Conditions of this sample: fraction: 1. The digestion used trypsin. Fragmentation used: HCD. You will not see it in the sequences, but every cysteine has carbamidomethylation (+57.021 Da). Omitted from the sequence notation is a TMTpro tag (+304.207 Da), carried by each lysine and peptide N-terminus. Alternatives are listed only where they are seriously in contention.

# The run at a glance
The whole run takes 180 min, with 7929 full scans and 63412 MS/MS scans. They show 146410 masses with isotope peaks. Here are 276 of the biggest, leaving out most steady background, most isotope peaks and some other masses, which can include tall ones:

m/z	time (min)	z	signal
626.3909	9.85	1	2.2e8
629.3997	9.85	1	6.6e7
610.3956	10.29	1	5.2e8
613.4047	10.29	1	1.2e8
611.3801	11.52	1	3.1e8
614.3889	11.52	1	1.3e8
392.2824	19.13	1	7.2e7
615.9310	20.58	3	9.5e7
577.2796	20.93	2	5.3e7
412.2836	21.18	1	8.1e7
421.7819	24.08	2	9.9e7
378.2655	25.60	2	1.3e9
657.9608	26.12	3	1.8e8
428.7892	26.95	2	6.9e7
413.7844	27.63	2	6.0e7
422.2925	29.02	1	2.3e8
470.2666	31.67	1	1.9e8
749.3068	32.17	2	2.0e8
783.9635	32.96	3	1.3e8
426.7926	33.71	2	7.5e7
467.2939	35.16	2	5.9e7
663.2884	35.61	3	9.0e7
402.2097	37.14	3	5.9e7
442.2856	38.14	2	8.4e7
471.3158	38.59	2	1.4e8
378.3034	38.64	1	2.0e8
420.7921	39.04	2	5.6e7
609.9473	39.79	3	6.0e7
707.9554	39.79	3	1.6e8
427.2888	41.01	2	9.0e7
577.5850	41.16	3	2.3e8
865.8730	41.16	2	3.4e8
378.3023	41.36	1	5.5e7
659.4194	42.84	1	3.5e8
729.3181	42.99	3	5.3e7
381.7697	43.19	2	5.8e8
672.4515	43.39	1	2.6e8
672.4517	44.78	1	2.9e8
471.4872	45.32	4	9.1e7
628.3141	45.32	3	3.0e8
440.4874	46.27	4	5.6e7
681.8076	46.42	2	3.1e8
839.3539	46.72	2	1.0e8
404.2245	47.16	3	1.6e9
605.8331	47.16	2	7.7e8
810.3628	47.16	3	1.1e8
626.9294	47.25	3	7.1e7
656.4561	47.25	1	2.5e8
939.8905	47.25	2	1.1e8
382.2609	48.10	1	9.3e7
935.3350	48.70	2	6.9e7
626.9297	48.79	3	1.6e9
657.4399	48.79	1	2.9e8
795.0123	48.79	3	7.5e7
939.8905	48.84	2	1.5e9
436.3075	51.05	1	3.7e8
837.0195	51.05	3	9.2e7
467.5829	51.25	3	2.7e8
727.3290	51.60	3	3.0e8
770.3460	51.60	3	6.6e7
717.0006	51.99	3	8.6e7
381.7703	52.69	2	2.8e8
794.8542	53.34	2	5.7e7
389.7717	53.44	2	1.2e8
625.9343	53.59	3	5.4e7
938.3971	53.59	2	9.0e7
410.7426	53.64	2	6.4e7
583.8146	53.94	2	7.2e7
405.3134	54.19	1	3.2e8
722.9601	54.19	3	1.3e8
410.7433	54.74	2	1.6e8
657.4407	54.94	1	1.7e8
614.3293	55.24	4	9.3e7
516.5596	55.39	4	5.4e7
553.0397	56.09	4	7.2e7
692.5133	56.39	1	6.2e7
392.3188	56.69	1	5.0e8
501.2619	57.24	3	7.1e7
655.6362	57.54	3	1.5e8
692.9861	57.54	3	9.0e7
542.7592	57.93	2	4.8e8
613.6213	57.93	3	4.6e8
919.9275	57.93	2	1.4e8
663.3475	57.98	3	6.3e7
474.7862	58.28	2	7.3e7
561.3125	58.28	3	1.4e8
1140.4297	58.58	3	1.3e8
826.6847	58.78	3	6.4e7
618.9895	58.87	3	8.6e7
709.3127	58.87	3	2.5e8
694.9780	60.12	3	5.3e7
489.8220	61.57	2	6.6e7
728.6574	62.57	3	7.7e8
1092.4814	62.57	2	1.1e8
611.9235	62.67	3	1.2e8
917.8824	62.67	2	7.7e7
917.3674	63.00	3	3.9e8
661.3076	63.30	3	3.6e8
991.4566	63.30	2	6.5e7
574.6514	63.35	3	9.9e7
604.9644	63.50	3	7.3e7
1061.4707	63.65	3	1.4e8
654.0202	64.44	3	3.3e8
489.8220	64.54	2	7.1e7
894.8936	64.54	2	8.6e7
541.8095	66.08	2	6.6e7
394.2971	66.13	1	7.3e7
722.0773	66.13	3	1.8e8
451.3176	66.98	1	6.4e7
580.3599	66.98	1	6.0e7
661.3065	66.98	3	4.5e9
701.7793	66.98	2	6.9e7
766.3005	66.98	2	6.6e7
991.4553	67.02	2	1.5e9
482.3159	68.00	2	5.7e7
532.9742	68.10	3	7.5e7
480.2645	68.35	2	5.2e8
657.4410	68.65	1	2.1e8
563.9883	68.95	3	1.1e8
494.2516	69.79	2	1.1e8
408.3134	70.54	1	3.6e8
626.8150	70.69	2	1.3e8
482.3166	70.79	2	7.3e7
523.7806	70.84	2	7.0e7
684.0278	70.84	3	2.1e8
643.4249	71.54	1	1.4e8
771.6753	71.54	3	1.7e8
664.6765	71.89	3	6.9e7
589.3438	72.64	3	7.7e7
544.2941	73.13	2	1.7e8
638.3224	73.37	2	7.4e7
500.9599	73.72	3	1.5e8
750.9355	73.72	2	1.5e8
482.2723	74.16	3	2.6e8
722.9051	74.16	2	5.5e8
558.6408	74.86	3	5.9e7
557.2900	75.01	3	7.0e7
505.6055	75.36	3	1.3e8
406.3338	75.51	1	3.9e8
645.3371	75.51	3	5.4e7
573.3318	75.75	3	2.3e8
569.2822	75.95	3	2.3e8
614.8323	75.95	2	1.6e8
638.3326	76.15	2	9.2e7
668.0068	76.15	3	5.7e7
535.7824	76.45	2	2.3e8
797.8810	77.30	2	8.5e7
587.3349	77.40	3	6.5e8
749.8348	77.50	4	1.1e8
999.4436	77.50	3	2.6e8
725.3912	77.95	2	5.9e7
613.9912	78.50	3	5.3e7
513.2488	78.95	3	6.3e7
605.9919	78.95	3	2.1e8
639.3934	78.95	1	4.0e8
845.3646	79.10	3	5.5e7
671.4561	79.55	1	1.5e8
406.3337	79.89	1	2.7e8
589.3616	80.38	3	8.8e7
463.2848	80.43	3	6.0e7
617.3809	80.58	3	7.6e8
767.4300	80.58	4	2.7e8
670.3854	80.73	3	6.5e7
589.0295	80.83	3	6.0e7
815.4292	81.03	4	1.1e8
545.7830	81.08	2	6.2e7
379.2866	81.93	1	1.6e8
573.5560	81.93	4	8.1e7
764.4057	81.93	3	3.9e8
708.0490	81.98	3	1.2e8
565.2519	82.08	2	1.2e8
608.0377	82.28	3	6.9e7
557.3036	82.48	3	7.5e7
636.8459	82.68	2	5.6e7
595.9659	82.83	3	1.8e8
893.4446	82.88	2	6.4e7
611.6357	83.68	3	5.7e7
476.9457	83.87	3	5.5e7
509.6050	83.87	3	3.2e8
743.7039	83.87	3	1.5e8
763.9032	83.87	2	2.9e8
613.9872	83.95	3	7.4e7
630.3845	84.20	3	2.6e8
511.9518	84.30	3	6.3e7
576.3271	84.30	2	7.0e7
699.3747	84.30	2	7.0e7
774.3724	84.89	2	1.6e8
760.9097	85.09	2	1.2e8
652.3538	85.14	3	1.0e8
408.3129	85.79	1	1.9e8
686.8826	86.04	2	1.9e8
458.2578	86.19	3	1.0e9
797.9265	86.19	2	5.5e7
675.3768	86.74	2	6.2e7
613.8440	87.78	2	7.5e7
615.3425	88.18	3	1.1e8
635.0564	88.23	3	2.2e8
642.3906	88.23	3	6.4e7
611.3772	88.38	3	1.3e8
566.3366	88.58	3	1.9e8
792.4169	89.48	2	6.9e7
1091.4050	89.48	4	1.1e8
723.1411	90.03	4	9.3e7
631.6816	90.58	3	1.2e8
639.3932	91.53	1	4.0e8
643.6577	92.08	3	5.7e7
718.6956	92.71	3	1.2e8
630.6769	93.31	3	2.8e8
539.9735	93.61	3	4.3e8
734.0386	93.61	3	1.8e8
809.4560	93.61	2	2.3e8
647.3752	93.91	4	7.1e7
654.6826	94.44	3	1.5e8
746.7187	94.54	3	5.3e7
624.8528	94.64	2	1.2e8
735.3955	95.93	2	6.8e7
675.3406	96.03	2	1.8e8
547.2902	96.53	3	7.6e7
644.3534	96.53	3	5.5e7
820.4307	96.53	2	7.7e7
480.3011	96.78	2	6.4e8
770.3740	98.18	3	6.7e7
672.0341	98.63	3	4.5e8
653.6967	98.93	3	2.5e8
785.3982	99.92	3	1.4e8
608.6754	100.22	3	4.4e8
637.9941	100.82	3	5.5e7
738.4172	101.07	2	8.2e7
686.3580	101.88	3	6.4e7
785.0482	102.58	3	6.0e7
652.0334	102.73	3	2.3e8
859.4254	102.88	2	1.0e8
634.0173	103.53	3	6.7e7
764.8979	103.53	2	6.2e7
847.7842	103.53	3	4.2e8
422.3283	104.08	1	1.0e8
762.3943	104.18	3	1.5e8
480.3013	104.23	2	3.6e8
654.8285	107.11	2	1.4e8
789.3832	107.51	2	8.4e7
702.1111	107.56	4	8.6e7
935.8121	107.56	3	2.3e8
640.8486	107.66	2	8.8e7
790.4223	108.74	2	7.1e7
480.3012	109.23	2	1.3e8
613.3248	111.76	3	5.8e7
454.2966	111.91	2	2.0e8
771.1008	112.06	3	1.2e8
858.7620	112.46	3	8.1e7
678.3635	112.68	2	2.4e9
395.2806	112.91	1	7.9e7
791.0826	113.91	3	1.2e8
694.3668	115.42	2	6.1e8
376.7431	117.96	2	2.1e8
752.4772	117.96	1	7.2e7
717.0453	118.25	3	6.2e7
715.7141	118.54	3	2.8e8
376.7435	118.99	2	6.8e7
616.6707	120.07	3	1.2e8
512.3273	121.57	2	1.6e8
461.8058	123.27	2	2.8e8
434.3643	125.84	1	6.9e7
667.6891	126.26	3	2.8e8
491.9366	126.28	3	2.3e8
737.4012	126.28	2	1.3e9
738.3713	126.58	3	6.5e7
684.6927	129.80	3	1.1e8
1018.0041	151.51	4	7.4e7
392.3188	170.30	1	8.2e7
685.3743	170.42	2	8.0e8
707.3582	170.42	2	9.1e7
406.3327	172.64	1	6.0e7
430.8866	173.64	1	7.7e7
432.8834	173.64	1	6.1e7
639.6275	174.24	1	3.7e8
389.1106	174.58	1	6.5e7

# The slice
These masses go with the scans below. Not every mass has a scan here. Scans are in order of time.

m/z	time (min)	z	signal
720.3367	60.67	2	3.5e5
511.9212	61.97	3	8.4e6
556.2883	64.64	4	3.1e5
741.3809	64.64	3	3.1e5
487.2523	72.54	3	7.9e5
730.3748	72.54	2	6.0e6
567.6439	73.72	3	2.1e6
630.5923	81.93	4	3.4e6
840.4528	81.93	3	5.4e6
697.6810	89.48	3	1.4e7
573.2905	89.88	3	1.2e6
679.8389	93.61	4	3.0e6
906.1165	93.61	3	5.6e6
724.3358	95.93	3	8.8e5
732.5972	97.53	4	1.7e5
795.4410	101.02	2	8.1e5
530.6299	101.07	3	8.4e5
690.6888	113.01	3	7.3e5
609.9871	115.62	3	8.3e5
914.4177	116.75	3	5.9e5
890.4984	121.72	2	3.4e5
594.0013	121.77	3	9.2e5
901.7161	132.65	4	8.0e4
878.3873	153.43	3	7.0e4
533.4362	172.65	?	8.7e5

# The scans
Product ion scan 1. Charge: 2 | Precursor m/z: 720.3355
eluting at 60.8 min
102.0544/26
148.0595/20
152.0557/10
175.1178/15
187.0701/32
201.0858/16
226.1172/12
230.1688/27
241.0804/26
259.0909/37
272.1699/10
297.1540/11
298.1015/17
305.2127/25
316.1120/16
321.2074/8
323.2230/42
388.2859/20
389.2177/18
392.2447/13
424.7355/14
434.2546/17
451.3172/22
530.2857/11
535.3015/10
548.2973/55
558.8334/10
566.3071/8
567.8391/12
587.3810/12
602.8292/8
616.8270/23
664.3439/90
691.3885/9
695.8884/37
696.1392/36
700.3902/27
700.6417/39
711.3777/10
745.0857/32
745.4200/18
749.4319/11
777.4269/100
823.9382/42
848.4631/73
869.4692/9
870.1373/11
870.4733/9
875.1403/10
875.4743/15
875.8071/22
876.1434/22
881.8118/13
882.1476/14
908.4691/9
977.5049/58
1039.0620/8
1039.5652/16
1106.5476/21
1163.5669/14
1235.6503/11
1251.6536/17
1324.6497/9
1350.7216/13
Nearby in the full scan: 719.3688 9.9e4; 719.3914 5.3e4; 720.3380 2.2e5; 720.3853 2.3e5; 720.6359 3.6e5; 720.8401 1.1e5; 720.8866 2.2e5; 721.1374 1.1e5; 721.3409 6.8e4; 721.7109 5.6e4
Match: ETELAEEGEE
P(correct): 0.99
Lower-ranked matches: nothing close
Fragment assignments:
y1: 148.0595
b1: 434.2546
b2: 535.3015
b3: 664.3439
b4: 777.4269
b5: 848.4631
b6: 977.5049
b7: 1106.5476
b8: 1163.5669
y2-H2O: 259.0909
y3-H2O: 316.1120
a4: 749.4319
immonium E: 102.0544
tag ion: 305.2127

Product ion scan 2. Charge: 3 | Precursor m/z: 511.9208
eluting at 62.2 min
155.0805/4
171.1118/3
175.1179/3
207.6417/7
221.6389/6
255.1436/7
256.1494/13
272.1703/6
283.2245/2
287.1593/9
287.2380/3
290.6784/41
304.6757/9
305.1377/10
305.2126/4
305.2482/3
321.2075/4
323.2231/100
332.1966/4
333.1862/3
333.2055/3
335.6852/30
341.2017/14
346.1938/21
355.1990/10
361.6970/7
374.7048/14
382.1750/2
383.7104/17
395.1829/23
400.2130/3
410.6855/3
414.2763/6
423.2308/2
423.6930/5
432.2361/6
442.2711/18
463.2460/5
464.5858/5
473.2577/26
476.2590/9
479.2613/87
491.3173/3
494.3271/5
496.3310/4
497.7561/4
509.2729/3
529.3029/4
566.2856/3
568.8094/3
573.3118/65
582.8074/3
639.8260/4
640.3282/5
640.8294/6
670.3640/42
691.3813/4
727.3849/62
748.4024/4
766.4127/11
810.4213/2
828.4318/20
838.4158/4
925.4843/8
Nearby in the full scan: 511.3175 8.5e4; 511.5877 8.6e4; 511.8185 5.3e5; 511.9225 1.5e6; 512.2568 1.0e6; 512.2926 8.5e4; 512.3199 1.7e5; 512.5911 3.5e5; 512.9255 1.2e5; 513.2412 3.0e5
Match: HS(+79.97)PTGPPGFPR
P(correct): 0.99
Lower-ranked matches: nothing close
Fragment assignments:
y1: 175.1179
y2: 272.1703
y4: 476.2590
y5: 573.3118
y5(2+): 287.1593
y6: 670.3640
y6(2+): 335.6852
y7: 727.3849
y8: 828.4318
y9: 925.4843
y9(2+): 463.2460
b1: 442.2711
b1(2+): 221.6389
b2(2+): 305.1377
y2-NH3: 255.1436
y8-H2O: 810.4213
y10-H3PO4(2+): 497.7561
b2-H3PO4(2+): 256.1494
b3-H3PO4(2+): 304.6757
b4-H3PO4(2+): 355.1990
b4-H2O(2+): 395.1829
b5-H3PO4: 766.4127
b5-H3PO4(2+): 383.7104
b5-H2O(2+): 423.6930
b6-H3PO4(2+): 432.2361
b8-H3PO4(2+): 509.2729
b9-H3PO4(2+): 582.8074
a1: 414.2763
parent-H3PO4(3+): 479.2613
internal GP: 155.0805
tag ion: 305.2126

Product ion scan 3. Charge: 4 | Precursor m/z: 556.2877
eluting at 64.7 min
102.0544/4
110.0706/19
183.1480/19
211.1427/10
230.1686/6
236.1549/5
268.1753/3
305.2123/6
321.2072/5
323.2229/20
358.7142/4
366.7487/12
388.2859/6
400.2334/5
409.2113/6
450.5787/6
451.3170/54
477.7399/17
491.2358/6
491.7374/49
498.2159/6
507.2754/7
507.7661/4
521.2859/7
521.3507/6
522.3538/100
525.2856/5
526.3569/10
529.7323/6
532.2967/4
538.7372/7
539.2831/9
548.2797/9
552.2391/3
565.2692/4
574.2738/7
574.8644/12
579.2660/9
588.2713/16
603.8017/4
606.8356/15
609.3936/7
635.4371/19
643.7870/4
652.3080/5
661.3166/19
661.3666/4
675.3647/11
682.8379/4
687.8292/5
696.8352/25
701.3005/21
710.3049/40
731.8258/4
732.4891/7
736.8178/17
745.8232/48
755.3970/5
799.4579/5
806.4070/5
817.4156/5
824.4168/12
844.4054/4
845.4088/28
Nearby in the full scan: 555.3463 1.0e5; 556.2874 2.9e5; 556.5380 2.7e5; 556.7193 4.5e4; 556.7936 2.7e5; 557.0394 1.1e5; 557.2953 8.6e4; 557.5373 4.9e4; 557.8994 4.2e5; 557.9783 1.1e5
Match: ESPHS(+79.97)PGVEDAPIAK
P(correct): 0.98
Lower-ranked matches: nothing close
Fragment assignments:
y1: 451.3170
y2: 522.3538
y3: 635.4371
y4: 732.4891
y4(2+): 366.7487
b2: 521.2859
b4: 755.3970
b7(2+): 538.7372
b8(2+): 588.2713
b10(2+): 710.3049
b11(2+): 745.8232
b5-H3PO4: 824.4168
b7-H2O(2+): 529.7323
b8-H3PO4(2+): 539.2831
b8-H2O(2+): 579.2660
b9-H3PO4(2+): 603.8017
b9-H2O(2+): 643.7870
b10-H3PO4(2+): 661.3166
b10-H2O(2+): 701.3005
b11-H3PO4(2+): 696.8352
b11-H2O(2+): 736.8178
internal PI-CO: 183.1480
internal PI: 211.1427
internal PGVED: 498.2159
immonium E: 102.0544
immonium H: 110.0706
tag ion: 305.2123

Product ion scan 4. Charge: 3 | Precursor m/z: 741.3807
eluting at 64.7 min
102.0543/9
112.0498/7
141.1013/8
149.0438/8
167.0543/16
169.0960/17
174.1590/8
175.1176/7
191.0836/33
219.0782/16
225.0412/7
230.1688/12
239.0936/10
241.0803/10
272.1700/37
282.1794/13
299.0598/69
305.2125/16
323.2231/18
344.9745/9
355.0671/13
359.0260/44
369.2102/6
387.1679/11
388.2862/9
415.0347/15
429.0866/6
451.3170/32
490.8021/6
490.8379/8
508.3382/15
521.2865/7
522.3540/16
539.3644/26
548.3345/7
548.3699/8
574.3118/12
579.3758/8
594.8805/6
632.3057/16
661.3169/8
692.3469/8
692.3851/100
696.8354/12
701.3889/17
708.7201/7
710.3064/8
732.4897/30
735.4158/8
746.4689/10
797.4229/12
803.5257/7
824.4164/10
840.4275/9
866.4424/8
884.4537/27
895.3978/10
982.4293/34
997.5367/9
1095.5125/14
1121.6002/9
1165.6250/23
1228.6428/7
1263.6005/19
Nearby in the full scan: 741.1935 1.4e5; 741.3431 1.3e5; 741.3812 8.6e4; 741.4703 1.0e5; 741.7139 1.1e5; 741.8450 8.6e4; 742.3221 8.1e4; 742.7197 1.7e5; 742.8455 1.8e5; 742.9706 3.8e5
The same neutral mass as scan 3, in a different charge state and at about the same time. The peaks in common include that scan's b2, b10(2+), y1, y2 and y4.
Match: ESPHS(+79.97)PGVEDAPIAK
P(correct): 0.85
Lower-ranked matches: something unlisted - 0.15
Fragment assignments:
y1: 451.3170
y2: 522.3540
y4: 732.4897
y5: 803.5257
b2: 521.2865
b10(2+): 710.3064
b5-H3PO4: 824.4164
b10-H3PO4(2+): 661.3169
b11-H3PO4(2+): 696.8354
parent-H3PO4(3+): 708.7201
immonium E: 102.0543
tag ion: 305.2125

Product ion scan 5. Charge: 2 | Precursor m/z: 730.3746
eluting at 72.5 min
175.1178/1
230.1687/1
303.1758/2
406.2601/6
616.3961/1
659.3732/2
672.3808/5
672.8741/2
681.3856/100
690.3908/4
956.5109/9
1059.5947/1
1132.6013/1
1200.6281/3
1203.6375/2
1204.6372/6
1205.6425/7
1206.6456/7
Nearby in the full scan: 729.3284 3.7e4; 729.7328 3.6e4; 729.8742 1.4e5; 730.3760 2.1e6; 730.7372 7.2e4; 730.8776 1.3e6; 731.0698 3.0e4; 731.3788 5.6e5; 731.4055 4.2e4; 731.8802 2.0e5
Match: TPLS(+79.97)SSLSQR
P(correct): 0.15
Lower-ranked matches: TPLSS(+79.97)SLSQR - 0.15; TPLSSSLS(+79.97)QR - 0.15; TPLSSS(+79.97)LSQR - 0.15; something unlisted - 0.40
Fragment assignments (first sequence):
y1: 175.1178
y2: 303.1758
b1: 406.2601
b3: 616.3961
y9-H3PO4: 956.5109
b8-H3PO4: 1059.5947
parent-H3PO4(2+): 681.3856

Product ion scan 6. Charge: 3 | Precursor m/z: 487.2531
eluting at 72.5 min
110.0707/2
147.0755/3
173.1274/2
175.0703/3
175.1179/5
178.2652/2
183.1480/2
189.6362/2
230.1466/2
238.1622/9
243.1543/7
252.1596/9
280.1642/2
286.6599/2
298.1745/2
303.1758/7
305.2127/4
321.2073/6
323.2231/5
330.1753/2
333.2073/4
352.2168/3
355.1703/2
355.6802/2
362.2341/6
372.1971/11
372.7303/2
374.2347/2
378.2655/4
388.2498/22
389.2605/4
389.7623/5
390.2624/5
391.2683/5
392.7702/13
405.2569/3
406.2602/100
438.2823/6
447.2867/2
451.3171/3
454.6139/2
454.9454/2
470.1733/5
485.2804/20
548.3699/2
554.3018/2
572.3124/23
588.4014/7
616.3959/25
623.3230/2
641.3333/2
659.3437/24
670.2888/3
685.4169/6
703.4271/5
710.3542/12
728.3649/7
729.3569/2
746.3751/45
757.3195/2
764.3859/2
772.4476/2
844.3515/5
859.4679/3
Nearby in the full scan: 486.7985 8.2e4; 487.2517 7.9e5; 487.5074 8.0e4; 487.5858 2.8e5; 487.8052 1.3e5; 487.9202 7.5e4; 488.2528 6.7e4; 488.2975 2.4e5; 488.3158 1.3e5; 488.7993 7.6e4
Match: TPLSSSLS(+79.97)QR
P(correct): 0.99
Lower-ranked matches: nothing close
Fragment assignments:
y1: 175.1179
y2: 303.1758
y3: 470.1733
y5: 670.2888
y6: 757.3195
y7: 844.3515
b1: 406.2602
b3: 616.3959
b4: 703.4271
y3-H3PO4: 372.1971
y4-H3PO4: 485.2804
y5-H3PO4: 572.3124
y5-H3PO4(2+): 286.6599
y6-H3PO4: 659.3437
y6-H3PO4(2+): 330.1753
y7-H3PO4: 746.3751
b4-H2O: 685.4169
b5-H2O: 772.4476
a1: 378.2655
a3: 588.4014
internal SS-CO: 147.0755
internal SS: 175.0703
internal PLS-H2O: 280.1642
internal PLS: 298.1745
tag ion: 305.2127

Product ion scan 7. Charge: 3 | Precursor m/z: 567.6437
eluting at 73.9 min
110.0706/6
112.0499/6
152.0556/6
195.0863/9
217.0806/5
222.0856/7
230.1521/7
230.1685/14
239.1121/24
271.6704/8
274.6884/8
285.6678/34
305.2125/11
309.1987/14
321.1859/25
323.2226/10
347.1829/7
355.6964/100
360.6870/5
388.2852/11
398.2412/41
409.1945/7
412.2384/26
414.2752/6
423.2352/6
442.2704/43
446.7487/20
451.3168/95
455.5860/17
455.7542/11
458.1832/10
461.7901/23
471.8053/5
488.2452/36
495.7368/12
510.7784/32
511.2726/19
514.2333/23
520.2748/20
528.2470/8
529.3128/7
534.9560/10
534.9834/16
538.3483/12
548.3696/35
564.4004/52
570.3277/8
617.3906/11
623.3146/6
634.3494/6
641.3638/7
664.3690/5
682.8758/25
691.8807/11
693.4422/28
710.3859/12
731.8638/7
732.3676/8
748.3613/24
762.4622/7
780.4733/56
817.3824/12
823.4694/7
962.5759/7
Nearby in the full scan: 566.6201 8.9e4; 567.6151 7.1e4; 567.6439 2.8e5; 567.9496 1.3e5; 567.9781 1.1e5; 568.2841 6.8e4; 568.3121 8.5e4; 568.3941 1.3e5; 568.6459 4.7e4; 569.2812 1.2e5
Match: HQAS(+79.97)ISELK
P(correct): 0.99
Lower-ranked matches: nothing close
Fragment assignments:
y1: 451.3168
y2: 564.4004
y3: 693.4422
y4: 780.4733
b1: 442.2704
b2: 570.3277
b2(2+): 285.6678
b3: 641.3638
b3(2+): 321.1859
y4-H2O: 762.4622
y6-H3PO4: 962.5759
b4-H3PO4: 710.3859
b4-H3PO4(2+): 355.6964
b5-H3PO4: 823.4694
b5-H3PO4(2+): 412.2384
b6-H3PO4(2+): 455.7542
b6-H2O(2+): 495.7368
b7-H3PO4(2+): 520.2748
a1: 414.2752
parent-H3PO4(3+): 534.9834
internal SE: 217.0806
immonium H: 110.0706
tag ion: 305.2125

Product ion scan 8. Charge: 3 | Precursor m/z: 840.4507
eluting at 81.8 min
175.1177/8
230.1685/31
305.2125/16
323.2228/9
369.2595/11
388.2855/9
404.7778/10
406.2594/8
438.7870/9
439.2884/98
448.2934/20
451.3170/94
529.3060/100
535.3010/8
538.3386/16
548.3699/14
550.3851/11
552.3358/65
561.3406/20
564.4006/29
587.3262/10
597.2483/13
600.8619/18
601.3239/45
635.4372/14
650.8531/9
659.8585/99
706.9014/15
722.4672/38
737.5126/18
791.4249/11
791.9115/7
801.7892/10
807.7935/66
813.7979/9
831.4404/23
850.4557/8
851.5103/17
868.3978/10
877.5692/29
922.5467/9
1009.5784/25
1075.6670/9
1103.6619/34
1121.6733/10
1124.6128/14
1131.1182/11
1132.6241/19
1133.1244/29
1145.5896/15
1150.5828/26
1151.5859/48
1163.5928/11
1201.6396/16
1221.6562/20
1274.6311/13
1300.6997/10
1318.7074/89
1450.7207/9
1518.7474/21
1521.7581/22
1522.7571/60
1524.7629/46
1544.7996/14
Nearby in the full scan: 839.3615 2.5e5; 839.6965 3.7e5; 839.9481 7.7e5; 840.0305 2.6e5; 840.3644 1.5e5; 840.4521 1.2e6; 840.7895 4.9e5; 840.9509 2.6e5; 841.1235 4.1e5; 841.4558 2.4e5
Match: KAS(+79.97)PEPPDSAESALK
P(correct): 0.99
Lower-ranked matches: nothing close
Fragment assignments:
y1: 451.3170
y2: 564.4006
y3: 635.4372
y4: 722.4672
y5: 851.5103
y6: 922.5467
y7: 1009.5784
y8: 1124.6128
y9: 1221.6562
y10: 1318.7074
y10(2+): 659.8585
y12: 1544.7996
b1: 737.5126
b1(2+): 369.2595
b2(2+): 404.7778
b5: 1201.6396
b5(2+): 601.3239
y10-H2O: 1300.6997
y10-H2O(2+): 650.8531
b3-H3PO4: 877.5692
b3-H3PO4(2+): 439.2884
b5-H3PO4: 1103.6619
b5-H3PO4(2+): 552.3358
b6-H3PO4(2+): 600.8619
b8-H3PO4(2+): 706.9014
b11-H3PO4(2+): 850.4557
parent-H3PO4(3+): 807.7935
internal PPDSAE: 597.2483
tag ion: 305.2125

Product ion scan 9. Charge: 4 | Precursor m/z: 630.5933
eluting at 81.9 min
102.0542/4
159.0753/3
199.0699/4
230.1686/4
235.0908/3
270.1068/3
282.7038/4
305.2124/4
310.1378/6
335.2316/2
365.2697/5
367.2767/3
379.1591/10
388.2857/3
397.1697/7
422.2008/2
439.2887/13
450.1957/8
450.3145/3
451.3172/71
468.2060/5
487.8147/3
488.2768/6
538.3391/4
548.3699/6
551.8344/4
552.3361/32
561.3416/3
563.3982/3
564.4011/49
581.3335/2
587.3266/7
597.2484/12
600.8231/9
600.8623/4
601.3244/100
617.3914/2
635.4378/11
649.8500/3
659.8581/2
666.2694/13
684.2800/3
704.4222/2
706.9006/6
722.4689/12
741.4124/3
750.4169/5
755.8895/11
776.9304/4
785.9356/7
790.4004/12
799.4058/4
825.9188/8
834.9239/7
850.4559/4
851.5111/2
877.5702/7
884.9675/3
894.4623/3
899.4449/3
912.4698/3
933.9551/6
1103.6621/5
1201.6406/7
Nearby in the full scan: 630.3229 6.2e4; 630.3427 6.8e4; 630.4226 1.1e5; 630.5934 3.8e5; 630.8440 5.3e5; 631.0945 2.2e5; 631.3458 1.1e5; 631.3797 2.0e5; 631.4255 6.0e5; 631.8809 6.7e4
The same neutral mass as scan 8, in a different charge state and at about the same time. Recurring here: that scan's b5, b5(2+), y1, y2, y3, y4, y5 and y10(2+).
Match: KAS(+79.97)PEPPDSAESALK
P(correct): 0.98
Lower-ranked matches: nothing close
Fragment assignments:
y1: 451.3172
y2: 564.4011
y2(2+): 282.7038
y3: 635.4378
y4: 722.4689
y5: 851.5111
y10(2+): 659.8581
b3(2+): 488.2768
b5: 1201.6406
b5(2+): 601.3244
b6(2+): 649.8500
b8(2+): 755.8895
b9(2+): 799.4058
b10(2+): 834.9239
b11(2+): 899.4449
b3-H3PO4: 877.5702
b3-H3PO4(2+): 439.2887
b4-H3PO4(2+): 487.8147
b5-H3PO4: 1103.6621
b5-H3PO4(2+): 552.3361
b6-H3PO4(2+): 600.8623
b8-H3PO4(2+): 706.9006
b9-H3PO4(2+): 750.4169
b9-H2O(2+): 790.4004
b10-H3PO4(2+): 785.9356
b10-H2O(2+): 825.9188
b11-H3PO4(2+): 850.4559
b12-H2O(2+): 933.9551
internal SA: 159.0753
internal PPD: 310.1378
internal PPDS: 397.1697
internal PPDSA: 468.2060
internal PPDSAE: 597.2484
immonium E: 102.0542
tag ion: 305.2124

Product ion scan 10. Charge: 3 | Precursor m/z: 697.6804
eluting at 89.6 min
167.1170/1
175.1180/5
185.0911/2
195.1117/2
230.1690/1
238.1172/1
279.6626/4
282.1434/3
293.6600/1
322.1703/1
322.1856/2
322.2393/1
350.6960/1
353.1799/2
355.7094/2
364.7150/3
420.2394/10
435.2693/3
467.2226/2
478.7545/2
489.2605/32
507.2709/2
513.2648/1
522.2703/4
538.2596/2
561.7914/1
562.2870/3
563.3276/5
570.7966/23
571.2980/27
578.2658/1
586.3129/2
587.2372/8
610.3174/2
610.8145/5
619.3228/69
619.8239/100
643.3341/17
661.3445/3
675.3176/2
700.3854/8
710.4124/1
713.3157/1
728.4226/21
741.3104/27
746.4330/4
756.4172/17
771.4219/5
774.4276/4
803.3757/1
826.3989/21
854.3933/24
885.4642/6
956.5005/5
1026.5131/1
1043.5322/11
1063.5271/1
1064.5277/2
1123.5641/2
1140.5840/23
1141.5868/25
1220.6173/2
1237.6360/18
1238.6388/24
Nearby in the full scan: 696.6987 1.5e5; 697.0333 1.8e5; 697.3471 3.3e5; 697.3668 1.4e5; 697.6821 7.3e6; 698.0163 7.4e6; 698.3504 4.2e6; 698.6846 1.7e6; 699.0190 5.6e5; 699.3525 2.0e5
Match: DS(+79.97)PGIPPSANAHQLFR
P(correct): 0.99
Lower-ranked matches: nothing close
Fragment assignments:
y1: 175.1180
y2: 322.1856
y3: 435.2693
y4: 563.3276
y5: 700.3854
y5(2+): 350.6960
y6: 771.4219
y7: 885.4642
y8: 956.5005
y8(2+): 478.7545
y9: 1043.5322
y9(2+): 522.2703
y10: 1140.5840
y10(2+): 570.7966
y11: 1237.6360
y11(2+): 619.3228
b1: 420.2394
b2: 587.2372
b4: 741.3104
b5: 854.3933
y9-NH3: 1026.5131
y9-H2O(2+): 513.2648
y10-NH3: 1123.5641
y10-H2O(2+): 561.7914
y10-NH3(2+): 562.2870
y11-NH3: 1220.6173
y11-H2O(2+): 610.3174
y11-NH3(2+): 610.8145
b2-H3PO4: 489.2605
b3-H3PO4: 586.3129
b4-H3PO4: 643.3341
b5-H3PO4: 756.4172
a4: 713.3157
a5: 826.3989
internal PP-CO: 167.1170
internal PS: 185.0911
internal PP: 195.1117
internal PPS: 282.1434
internal PPSA: 353.1799
internal PPSAN: 467.2226
internal PPSANA: 538.2596
internal PSANAH: 578.2658
y10(2+) iso1: 571.2980
y11(2+) iso1: 619.8239
y10 iso1: 1141.5868
y11 iso1: 1238.6388

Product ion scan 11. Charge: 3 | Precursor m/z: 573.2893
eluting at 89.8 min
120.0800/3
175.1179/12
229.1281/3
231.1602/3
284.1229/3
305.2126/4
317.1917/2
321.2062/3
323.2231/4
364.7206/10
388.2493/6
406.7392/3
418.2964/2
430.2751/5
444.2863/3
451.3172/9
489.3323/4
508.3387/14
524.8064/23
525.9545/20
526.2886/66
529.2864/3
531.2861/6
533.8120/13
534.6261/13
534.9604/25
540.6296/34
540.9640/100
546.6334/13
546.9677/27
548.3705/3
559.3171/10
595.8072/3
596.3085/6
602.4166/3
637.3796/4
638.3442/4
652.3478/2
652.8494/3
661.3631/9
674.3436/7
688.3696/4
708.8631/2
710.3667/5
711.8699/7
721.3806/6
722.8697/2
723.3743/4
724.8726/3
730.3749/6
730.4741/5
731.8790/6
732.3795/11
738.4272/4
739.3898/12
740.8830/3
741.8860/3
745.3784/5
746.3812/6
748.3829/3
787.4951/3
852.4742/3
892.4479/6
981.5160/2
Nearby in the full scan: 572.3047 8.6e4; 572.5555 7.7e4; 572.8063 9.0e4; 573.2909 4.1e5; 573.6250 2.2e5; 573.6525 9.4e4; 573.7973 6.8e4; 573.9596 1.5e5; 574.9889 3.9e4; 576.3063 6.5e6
Match: RPT(+79.97)SFADELAAR
P(correct): 0.65
Lower-ranked matches: RPTS(+79.97)FADELAAR - 0.30
Fragment assignments (first sequence):
y1: 175.1179
y3: 317.1917
y4: 430.2751
y5: 559.3171
y6: 674.3436
y7: 745.3784
y8: 892.4479
b1(2+): 231.1602
y2-NH3: 229.1281
b3-H3PO4(2+): 321.2062
b4-H3PO4(2+): 364.7206
b7-H3PO4(2+): 531.2861
b8-H3PO4(2+): 595.8072
b9-H3PO4(2+): 652.3478
parent-H3PO4(3+): 540.6296
immonium F: 120.0800
tag ion: 305.2126
b9-H3PO4(2+) iso1: 652.8494

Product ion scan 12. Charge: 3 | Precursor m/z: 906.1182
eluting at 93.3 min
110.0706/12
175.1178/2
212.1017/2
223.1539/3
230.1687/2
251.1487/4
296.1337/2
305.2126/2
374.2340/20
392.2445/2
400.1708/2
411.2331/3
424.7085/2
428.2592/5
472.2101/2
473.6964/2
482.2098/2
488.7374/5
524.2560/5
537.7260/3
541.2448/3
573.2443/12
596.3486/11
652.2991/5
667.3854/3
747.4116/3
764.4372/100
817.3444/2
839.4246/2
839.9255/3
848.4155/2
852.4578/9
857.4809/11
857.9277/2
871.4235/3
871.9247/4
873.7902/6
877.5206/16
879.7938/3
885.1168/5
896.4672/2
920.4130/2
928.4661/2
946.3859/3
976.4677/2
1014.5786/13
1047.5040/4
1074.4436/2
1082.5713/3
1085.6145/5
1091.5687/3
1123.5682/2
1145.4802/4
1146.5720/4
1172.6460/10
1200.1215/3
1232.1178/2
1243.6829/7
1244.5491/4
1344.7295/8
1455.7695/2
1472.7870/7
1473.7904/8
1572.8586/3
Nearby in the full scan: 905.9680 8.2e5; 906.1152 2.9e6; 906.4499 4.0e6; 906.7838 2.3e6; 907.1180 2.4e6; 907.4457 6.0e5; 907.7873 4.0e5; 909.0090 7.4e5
Match: S(+79.97)PTM(+15.99)EQAVQTASAHLPAPAPVGR
P(correct): 0.99
Lower-ranked matches: nothing close
Fragment assignments:
y1: 175.1178
y4: 428.2592
y6: 596.3486
y7: 667.3854
y8: 764.4372
y9: 877.5206
y10: 1014.5786
y11: 1085.6145
y12: 1172.6460
y13: 1243.6829
y14: 1344.7295
y15: 1472.7870
b1: 472.2101
b4: 817.3444
b5: 946.3859
b6: 1074.4436
b7: 1145.4802
b8: 1244.5491
b14(2+): 920.4130
y4-NH3: 411.2331
y8-NH3: 747.4116
y15-NH3: 1455.7695
b3-H2O: 652.2991
b5-H3PO4: 848.4155
b6-H3PO4: 976.4677
b7-H3PO4: 1047.5040
b8-H3PO4: 1146.5720
b14-H3PO4(2+): 871.4235
internal HL-CO: 223.1539
internal HL: 251.1487
internal SAH: 296.1337
immonium H: 110.0706
tag ion: 305.2126
b14-H3PO4(2+) iso1: 871.9247
y15 iso1: 1473.7904

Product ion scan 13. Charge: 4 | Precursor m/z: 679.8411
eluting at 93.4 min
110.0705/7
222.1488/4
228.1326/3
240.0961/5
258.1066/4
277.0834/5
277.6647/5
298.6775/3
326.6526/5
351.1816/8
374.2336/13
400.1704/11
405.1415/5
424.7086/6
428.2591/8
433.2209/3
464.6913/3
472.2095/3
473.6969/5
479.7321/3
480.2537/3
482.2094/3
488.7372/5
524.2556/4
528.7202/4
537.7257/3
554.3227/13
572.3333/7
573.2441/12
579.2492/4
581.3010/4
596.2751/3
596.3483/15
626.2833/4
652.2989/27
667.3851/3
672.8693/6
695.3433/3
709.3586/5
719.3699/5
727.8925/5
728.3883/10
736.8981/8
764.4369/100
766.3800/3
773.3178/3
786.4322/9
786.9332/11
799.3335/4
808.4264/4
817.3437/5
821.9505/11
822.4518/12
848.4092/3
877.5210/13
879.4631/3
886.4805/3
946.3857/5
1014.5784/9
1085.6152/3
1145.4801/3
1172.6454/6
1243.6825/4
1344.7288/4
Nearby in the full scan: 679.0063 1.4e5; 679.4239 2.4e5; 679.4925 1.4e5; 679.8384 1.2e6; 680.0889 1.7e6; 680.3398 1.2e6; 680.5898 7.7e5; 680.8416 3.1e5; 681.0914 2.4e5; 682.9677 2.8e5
The same neutral mass as scan 12, at another charge and at about the same time. Shared peaks include scan 12's y7, y8, y9, y10, y11, y12, y13 and y14.
Match: S(+79.97)PTM(+15.99)EQAVQTASAHLPAPAPVGR
P(correct): 0.99
Lower-ranked matches: nothing close
Fragment assignments:
y4: 428.2591
y6: 596.3483
y6(2+): 298.6775
y7: 667.3851
y8: 764.4369
y9: 877.5210
y10: 1014.5784
y11: 1085.6152
y12: 1172.6454
y13: 1243.6825
y14: 1344.7288
y14(2+): 672.8693
y15(2+): 736.8981
y16(2+): 786.4322
y17(2+): 821.9505
b1: 472.2095
b4: 817.3437
b5: 946.3857
b7: 1145.4801
y15-H2O(2+): 727.8925
y15-NH3(2+): 728.3883
b3-H3PO4: 572.3333
b3-H2O: 652.2989
b4-H3PO4: 719.3699
b4-H2O: 799.3335
b5-H3PO4: 848.4092
internal VQ: 228.1326
internal EQ-H2O: 240.0961
internal EQ: 258.1066
internal M(+15.99)E: 277.0834
internal M(+15.99)EQ: 405.1415
immonium H: 110.0705
y16(2+) iso1: 786.9332
y17(2+) iso1: 822.4518

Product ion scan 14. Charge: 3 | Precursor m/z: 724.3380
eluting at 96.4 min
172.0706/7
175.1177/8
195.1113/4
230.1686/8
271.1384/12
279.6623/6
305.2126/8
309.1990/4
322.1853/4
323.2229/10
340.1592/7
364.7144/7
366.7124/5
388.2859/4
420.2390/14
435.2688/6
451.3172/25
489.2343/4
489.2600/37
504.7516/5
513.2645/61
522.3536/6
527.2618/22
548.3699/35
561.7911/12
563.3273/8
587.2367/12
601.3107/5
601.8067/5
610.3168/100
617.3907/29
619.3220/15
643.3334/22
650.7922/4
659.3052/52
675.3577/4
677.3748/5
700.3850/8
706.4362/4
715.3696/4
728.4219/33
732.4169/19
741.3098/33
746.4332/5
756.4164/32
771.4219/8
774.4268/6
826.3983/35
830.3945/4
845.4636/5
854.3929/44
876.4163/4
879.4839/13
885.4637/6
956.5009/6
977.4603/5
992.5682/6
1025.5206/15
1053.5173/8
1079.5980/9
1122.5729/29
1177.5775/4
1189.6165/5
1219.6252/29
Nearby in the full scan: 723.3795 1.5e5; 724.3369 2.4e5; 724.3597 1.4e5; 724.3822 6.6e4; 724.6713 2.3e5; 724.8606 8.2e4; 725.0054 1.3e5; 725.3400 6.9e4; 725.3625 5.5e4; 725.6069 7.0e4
Against scan 10, the neutral mass is about 79.97 Da heavier. Shared peaks include that scan's y1, y2, y3, y4, y5, y6, y7 and y8. Moved by the same mass, divided by the ion's charge: that scan's y11(2+) to 659.3052.
Match: DS(+79.97)PGIPPS(+79.97)ANAHQLFR
P(correct): 0.99
Lower-ranked matches: nothing close
Fragment assignments:
y1: 175.1177
y2: 322.1853
y3: 435.2688
y4: 563.3273
y5: 700.3850
y6: 771.4219
y7: 885.4637
y8: 956.5009
y11(2+): 659.3052
b1: 420.2390
b2: 587.2367
b4: 741.3098
b5: 854.3929
y9-H3PO4: 1025.5206
y9-H3PO4(2+): 513.2645
y10-H3PO4: 1122.5729
y10-H3PO4(2+): 561.7911
y11-H3PO4: 1219.6252
y11-H3PO4(2+): 610.3168
y11-NH3(2+): 650.7922
b2-H3PO4: 489.2600
b4-H3PO4: 643.3334
b5-H3PO4: 756.4164
b14-H3PO4(2+): 876.4163
a5: 826.3983
internal PP: 195.1113
tag ion: 305.2126

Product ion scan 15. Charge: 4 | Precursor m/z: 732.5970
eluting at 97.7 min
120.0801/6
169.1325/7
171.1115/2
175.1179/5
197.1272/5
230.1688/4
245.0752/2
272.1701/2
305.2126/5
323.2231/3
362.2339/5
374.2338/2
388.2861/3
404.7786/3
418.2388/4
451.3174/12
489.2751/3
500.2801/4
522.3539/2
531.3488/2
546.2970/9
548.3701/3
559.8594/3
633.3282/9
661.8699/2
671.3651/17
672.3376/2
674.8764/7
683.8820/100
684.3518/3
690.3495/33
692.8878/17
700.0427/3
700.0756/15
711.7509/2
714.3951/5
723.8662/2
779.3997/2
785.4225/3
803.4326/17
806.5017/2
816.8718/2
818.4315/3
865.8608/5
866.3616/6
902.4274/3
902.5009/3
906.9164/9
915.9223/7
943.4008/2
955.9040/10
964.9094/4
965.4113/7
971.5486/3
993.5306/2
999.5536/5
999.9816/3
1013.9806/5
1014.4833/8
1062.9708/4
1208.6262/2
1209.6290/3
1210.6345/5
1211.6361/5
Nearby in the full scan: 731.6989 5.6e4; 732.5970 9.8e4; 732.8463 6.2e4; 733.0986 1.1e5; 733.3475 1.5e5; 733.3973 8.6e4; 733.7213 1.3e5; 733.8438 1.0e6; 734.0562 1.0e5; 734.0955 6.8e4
Match: GPPDFS(+79.97)SDEEREPTPVLGSGASVGR
P(correct): 0.50
Lower-ranked matches: GPPDFSS(+79.97)DEEREPTPVLGSGASVGR - 0.45
Fragment assignments (first sequence):
y1: 175.1179
y4: 418.2388
y5: 489.2751
y6: 546.2970
y7: 633.3282
y8: 690.3495
y9: 803.4326
y10: 902.5009
y11: 999.5536
y11(2+): 500.2801
b1: 362.2339
b4: 671.3651
b5: 818.4315
b12(2+): 865.8608
b14(2+): 964.9094
b16(2+): 1062.9708
y8-H2O: 672.3376
y9-H2O: 785.4225
b12-H3PO4(2+): 816.8718
b14-H3PO4(2+): 915.9223
b14-H2O(2+): 955.9040
b16-H3PO4(2+): 1013.9806
immonium F: 120.0801
tag ion: 305.2126
b12(2+) iso1: 866.3616
b14(2+) iso1: 965.4113
b16-H3PO4(2+) iso1: 1014.4833

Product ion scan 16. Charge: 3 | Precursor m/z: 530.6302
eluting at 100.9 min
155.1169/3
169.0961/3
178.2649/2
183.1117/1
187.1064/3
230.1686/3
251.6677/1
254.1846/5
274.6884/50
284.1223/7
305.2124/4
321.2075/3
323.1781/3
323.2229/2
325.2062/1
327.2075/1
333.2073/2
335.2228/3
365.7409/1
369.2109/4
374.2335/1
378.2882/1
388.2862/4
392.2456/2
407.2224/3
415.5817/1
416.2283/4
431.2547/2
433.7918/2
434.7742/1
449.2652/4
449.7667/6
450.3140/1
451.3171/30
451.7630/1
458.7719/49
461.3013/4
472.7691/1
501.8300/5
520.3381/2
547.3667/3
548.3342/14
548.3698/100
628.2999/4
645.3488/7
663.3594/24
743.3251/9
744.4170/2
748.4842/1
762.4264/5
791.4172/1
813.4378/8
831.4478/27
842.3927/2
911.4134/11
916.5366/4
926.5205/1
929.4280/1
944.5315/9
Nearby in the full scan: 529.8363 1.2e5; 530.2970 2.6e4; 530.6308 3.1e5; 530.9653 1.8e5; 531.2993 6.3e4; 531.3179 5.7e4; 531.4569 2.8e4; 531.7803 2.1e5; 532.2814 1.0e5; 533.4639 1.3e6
Match: SGVDVS(+79.97)LPK
P(correct): 0.90
Lower-ranked matches: S(+79.97)GVDVSLPK - 0.05
Fragment assignments (first sequence):
y1: 451.3171
y2: 548.3698
y2(2+): 274.6884
b1: 392.2456
b2: 449.2652
b3: 548.3342
b4: 663.3594
b5: 762.4264
b6: 929.4280
y4-H3PO4(2+): 365.7409
b2-H2O: 431.2547
b4-H2O: 645.3488
b5-H2O: 744.4170
b6-H3PO4: 831.4478
b6-H2O: 911.4134
b7-H3PO4: 944.5315
a3: 520.3381
tag ion: 305.2124

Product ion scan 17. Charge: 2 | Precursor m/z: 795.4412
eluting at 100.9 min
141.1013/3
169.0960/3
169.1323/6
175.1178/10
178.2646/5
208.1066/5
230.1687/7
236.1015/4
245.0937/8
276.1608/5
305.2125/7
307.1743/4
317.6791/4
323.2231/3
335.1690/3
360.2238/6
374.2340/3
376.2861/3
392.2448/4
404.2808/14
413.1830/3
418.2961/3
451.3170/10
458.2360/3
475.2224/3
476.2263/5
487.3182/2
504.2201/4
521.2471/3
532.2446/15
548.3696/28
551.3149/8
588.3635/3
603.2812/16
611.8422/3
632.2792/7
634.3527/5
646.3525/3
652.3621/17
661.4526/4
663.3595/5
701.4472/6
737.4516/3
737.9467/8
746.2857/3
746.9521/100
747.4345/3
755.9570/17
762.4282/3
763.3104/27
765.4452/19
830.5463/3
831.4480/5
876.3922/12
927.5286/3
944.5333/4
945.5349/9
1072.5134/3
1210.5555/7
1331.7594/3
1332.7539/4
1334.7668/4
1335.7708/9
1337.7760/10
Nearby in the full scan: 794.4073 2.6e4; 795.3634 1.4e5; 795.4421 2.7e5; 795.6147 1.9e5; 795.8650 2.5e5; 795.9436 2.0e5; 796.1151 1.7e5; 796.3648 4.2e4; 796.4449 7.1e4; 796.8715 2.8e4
The same neutral mass as scan 16, in a different charge state and at about the same time. The peaks in common include that scan's b1, b4, b5, y1 and y2.
Match: SGVDVS(+79.97)LPK
P(correct): 0.90
Lower-ranked matches: nothing close
Fragment assignments:
y1: 451.3170
y2: 548.3696
y3: 661.4526
b1: 392.2448
b4: 663.3595
b5: 762.4282
b6-H3PO4: 831.4480
b7-H3PO4: 944.5333
tag ion: 305.2125

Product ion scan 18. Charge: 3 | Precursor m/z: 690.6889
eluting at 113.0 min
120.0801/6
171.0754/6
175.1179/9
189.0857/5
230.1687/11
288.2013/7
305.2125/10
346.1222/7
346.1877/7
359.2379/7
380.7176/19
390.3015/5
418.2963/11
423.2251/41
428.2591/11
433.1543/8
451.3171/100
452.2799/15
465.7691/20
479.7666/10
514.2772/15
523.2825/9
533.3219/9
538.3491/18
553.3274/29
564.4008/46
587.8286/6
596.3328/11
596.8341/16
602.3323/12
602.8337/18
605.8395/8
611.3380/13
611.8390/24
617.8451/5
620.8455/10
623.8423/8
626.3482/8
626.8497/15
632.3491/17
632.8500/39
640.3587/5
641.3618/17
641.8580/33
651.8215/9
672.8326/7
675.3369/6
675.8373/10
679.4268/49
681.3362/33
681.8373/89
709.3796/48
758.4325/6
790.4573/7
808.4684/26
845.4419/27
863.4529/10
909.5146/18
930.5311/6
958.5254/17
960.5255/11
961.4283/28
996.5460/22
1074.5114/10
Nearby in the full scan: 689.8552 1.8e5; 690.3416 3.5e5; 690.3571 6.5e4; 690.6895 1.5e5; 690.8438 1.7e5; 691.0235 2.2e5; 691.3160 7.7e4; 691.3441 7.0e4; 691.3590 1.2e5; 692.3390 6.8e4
Match: FTSS(+79.97)PGLSTEDLK
P(correct): 0.98
Lower-ranked matches: nothing close
Fragment assignments:
y1: 451.3171
y2: 564.4008
y3: 679.4268
y4: 808.4684
y5: 909.5146
y6: 996.5460
y9(2+): 632.3491
b1: 452.2799
b2: 553.3274
b3: 640.3587
b6: 961.4283
b7: 1074.5114
y4-H2O: 790.4573
y9-NH3(2+): 623.8423
b4-H3PO4: 709.3796
b6-H3PO4: 863.4529
internal TED: 346.1222
internal STED: 433.1543
immonium F: 120.0801
tag ion: 305.2125

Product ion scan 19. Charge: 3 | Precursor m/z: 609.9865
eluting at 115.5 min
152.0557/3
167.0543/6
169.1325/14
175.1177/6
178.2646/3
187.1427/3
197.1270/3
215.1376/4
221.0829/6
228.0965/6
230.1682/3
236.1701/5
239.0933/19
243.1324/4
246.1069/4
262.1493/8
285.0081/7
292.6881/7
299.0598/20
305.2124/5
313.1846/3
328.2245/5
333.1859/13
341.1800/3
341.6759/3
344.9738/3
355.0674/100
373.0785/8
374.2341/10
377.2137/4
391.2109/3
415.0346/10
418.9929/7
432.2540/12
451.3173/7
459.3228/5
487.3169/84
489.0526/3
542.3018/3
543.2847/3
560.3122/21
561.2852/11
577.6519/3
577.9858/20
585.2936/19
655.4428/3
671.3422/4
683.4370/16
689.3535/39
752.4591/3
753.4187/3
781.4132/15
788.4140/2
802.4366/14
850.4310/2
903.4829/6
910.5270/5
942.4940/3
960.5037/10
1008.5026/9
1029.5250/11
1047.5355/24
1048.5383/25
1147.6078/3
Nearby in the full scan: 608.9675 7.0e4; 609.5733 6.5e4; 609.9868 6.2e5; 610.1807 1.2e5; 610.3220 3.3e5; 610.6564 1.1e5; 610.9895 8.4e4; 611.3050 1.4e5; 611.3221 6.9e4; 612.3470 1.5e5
Match: S(+79.97)LPVSGTLEQVASR
P(correct): 0.98
Lower-ranked matches: nothing close
Fragment assignments:
y1: 175.1177
y2: 262.1493
y3: 333.1859
y4: 432.2540
y5: 560.3122
y6: 689.3535
y7: 802.4366
y8: 903.4829
y9: 960.5037
y10: 1047.5355
b2: 585.2936
b4: 781.4132
y5-H2O: 542.3018
y5-NH3: 543.2847
y6-H2O: 671.3422
y9-H2O: 942.4940
y10-H2O: 1029.5250
b2-H3PO4: 487.3169
b4-H3PO4: 683.4370
b5-H2O: 850.4310
b7-H2O: 1008.5026
a4: 753.4187
internal PV-CO: 169.1325
internal TL-CO: 187.1427
internal PV: 197.1270
internal TL: 215.1376
internal SGT-H2O: 228.0965
internal LE: 243.1324
internal SGT: 246.1069
internal PVSG: 341.1800
tag ion: 305.2124
y10 iso1: 1048.5383

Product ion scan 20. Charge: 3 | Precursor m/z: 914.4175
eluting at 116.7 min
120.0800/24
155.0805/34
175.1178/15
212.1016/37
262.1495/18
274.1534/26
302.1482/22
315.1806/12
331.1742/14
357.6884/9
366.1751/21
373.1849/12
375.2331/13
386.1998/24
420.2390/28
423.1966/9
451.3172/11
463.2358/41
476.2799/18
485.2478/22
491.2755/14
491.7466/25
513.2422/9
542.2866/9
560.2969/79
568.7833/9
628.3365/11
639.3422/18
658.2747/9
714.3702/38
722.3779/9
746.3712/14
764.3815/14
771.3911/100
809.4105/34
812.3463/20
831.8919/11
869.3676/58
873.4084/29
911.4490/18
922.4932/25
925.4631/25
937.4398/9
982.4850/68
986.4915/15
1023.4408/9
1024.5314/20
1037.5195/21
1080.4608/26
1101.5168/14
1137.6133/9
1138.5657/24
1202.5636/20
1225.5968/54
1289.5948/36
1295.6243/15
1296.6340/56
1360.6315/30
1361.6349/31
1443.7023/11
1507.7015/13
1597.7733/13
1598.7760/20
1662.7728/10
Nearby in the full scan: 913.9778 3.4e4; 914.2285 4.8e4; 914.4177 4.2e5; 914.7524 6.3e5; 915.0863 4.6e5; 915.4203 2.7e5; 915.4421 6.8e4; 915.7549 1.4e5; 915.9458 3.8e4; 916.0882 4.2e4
Match: DAS(+79.97)PGGPGGPGFASTDISM(+15.99)YTLSR
P(correct): 0.99
Lower-ranked matches: nothing close
Fragment assignments:
y1: 175.1178
y2: 262.1495
y3: 375.2331
y4: 476.2799
y5: 639.3422
y7: 873.4084
y8: 986.4915
y9: 1101.5168
y10: 1202.5636
y11: 1289.5948
y12: 1360.6315
y13: 1507.7015
b1: 420.2390
b2: 491.2755
b3: 658.2747
b5: 812.3463
b6: 869.3676
b8: 1023.4408
b9: 1080.4608
y6-CH4SO: 722.3779
y7-CH4SO: 809.4105
y8-CH4SO: 922.4932
y9-CH4SO: 1037.5195
y10-CH4SO: 1138.5657
y11-CH4SO: 1225.5968
y12-CH4SO: 1296.6340
y13-CH4SO: 1443.7023
y15-CH4SO: 1597.7733
b3-H3PO4: 560.2969
b5-H3PO4: 714.3702
b6-H3PO4: 771.3911
b8-H3PO4: 925.4631
b9-H3PO4: 982.4850
internal PG: 155.0805
internal PGG: 212.1016
internal PGF: 302.1482
internal PGGPG: 366.1751
internal PGFA: 373.1849
internal PGGPGG: 423.1966
internal PGGPGF: 513.2422
immonium F: 120.0800
y12 iso1: 1361.6349
y15-CH4SO iso1: 1598.7760

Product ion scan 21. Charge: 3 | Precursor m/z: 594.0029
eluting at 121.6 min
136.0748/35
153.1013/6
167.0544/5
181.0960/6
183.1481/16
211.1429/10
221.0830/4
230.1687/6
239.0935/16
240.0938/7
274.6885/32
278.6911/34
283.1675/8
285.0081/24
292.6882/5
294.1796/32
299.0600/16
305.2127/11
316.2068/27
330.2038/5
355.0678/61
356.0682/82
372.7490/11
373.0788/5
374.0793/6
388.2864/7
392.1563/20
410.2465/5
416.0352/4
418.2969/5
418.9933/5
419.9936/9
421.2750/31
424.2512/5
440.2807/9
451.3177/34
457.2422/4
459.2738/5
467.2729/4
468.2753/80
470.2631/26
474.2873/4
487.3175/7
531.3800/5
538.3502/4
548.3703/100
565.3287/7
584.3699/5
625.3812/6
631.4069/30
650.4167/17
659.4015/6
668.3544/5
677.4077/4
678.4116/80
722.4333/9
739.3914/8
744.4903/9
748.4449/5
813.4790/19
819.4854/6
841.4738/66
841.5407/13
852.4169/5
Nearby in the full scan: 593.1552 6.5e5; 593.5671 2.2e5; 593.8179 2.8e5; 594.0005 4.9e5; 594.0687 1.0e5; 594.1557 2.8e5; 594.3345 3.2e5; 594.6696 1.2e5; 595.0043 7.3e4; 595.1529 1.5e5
Match: YPIYPLT(+79.97)PK
P(correct): 0.99
Lower-ranked matches: nothing close
Fragment assignments:
y1: 451.3177
y2: 548.3703
y2(2+): 274.6885
y5(2+): 470.2631
b1: 468.2753
b2: 565.3287
b3: 678.4116
b4: 841.4738
y3-H3PO4: 631.4069
y3-H3PO4(2+): 316.2068
y4-H3PO4: 744.4903
y4-H3PO4(2+): 372.7490
y5-H3PO4: 841.5407
y5-H3PO4(2+): 421.2750
a1: 440.2807
a3: 650.4167
a4: 813.4790
internal PI-CO: 183.1481
internal PI: 211.1429
internal PLT(+79.97): 392.1563
immonium Y: 136.0748
tag ion: 305.2127

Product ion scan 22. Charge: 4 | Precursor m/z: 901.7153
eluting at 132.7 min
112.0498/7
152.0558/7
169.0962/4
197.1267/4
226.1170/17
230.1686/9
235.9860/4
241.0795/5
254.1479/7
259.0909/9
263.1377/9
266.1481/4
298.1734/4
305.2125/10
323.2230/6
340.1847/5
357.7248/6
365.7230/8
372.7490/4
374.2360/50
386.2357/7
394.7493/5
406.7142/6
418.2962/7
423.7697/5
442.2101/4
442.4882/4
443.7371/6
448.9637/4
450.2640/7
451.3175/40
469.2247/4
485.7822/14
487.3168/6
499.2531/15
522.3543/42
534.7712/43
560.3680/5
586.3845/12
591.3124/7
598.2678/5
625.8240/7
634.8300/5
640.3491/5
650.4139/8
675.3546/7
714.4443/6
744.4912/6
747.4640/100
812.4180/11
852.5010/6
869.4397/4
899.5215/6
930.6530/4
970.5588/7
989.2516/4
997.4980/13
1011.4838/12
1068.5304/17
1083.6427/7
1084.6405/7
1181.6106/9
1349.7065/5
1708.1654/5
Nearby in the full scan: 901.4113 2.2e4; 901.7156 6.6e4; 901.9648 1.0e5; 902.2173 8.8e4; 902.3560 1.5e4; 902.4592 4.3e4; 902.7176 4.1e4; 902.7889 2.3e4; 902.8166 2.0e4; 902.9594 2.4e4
Match: LS(+79.97)VQGQAISVVGSQSTM(+15.99)SPLEEEVPQAK
P(correct): 0.90
Lower-ranked matches: nothing close
Fragment assignments:
y1: 451.3175
y2: 522.3543
y3: 650.4139
y4: 747.4640
y4(2+): 374.2360
y5(2+): 423.7697
b1: 418.2962
b4: 812.4180
b5: 869.4397
b6: 997.4980
b7: 1068.5304
b8: 1181.6106
y4-NH3(2+): 365.7230
b2-H3PO4: 487.3168
b3-H3PO4: 586.3845
b4-H3PO4: 714.4443
b6-H3PO4: 899.5215
b7-H3PO4: 970.5588
b8-H3PO4: 1083.6427
b10-H2O: 1349.7065
internal VP: 197.1267
internal PQ: 226.1170
internal EE-H2O: 241.0795
internal EE: 259.0909
internal SPL: 298.1734
internal PLE: 340.1847
internal PLEE: 469.2247
internal PLEEE: 598.2678
tag ion: 305.2125
b8-H3PO4 iso1: 1084.6405

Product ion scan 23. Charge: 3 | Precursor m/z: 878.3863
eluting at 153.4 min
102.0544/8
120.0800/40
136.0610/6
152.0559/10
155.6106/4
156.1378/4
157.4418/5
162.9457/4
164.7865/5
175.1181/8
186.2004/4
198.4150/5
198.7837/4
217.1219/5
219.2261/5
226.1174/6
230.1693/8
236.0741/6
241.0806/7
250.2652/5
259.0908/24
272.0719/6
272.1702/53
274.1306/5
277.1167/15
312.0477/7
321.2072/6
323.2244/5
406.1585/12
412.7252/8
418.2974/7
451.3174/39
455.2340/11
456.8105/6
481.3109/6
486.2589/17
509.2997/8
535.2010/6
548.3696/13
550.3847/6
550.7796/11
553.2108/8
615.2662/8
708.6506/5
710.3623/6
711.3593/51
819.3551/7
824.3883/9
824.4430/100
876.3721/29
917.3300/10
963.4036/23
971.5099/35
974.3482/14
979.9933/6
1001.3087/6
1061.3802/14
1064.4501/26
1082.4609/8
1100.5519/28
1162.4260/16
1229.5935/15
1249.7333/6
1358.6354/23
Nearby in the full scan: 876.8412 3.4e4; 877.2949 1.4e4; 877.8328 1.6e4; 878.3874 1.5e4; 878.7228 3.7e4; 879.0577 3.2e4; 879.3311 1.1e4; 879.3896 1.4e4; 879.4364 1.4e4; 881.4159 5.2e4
Match: GFSDIFEEEITSGGFCGGS(+79.97)PR
P(correct): 0.98
Lower-ranked matches: nothing close
Fragment assignments:
y1: 175.1181
y2: 272.1702
y5: 553.2108
y8: 917.3300
y9: 974.3482
y10: 1061.3802
y11: 1162.4260
b2: 509.2997
b4: 711.3593
b5: 824.4430
b6: 971.5099
b7: 1100.5519
b8: 1229.5935
b9: 1358.6354
y5-H3PO4: 455.2340
y5-H2O: 535.2010
y6-H3PO4: 615.2662
y8-H3PO4: 819.3551
y9-H3PO4: 876.3721
y10-H3PO4: 963.4036
y11-H3PO4: 1064.4501
a2: 481.3109
internal EE-H2O: 241.0806
internal EE: 259.0908
internal FE: 277.1167
internal FEE: 406.1585
immonium E: 102.0544
immonium F: 120.0800

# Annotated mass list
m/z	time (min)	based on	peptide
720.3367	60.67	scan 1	ETELAEEGEE
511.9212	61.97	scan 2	HS(+79.97)PTGPPGFPR
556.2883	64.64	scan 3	ESPHS(+79.97)PGVEDAPIAK
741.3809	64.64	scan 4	ESPHS(+79.97)PGVEDAPIAK
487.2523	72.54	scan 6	TPLSSSLS(+79.97)QR
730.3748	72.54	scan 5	TPLS(+79.97)SSLSQR (only a guess)
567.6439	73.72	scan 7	HQAS(+79.97)ISELK
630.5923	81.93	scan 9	KAS(+79.97)PEPPDSAESALK
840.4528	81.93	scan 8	KAS(+79.97)PEPPDSAESALK
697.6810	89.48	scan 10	DS(+79.97)PGIPPSANAHQLFR
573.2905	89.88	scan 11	RPT(+79.97)SFADELAAR (site uncertain)
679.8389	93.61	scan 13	S(+79.97)PTM(+15.99)EQAVQTASAHLPAPAPVGR
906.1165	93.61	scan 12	S(+79.97)PTM(+15.99)EQAVQTASAHLPAPAPVGR
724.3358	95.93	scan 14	DS(+79.97)PGIPPS(+79.97)ANAHQLFR
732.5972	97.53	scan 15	GPPDFS(+79.97)SDEEREPTPVLGSGASVGR (site uncertain)
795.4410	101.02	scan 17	SGVDVS(+79.97)LPK
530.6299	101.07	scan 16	SGVDVS(+79.97)LPK (site uncertain)
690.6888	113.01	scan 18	FTSS(+79.97)PGLSTEDLK
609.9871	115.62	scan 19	S(+79.97)LPVSGTLEQVASR
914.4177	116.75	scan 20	DAS(+79.97)PGGPGGPGFASTDISM(+15.99)YTLSR
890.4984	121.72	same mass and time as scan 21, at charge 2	YPIYPLT(+79.97)PK
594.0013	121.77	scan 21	YPIYPLT(+79.97)PK
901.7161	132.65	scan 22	LS(+79.97)VQGQAISVVGSQSTM(+15.99)SPLEEEVPQAK
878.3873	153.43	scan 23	GFSDIFEEEITSGGFCGGS(+79.97)PR
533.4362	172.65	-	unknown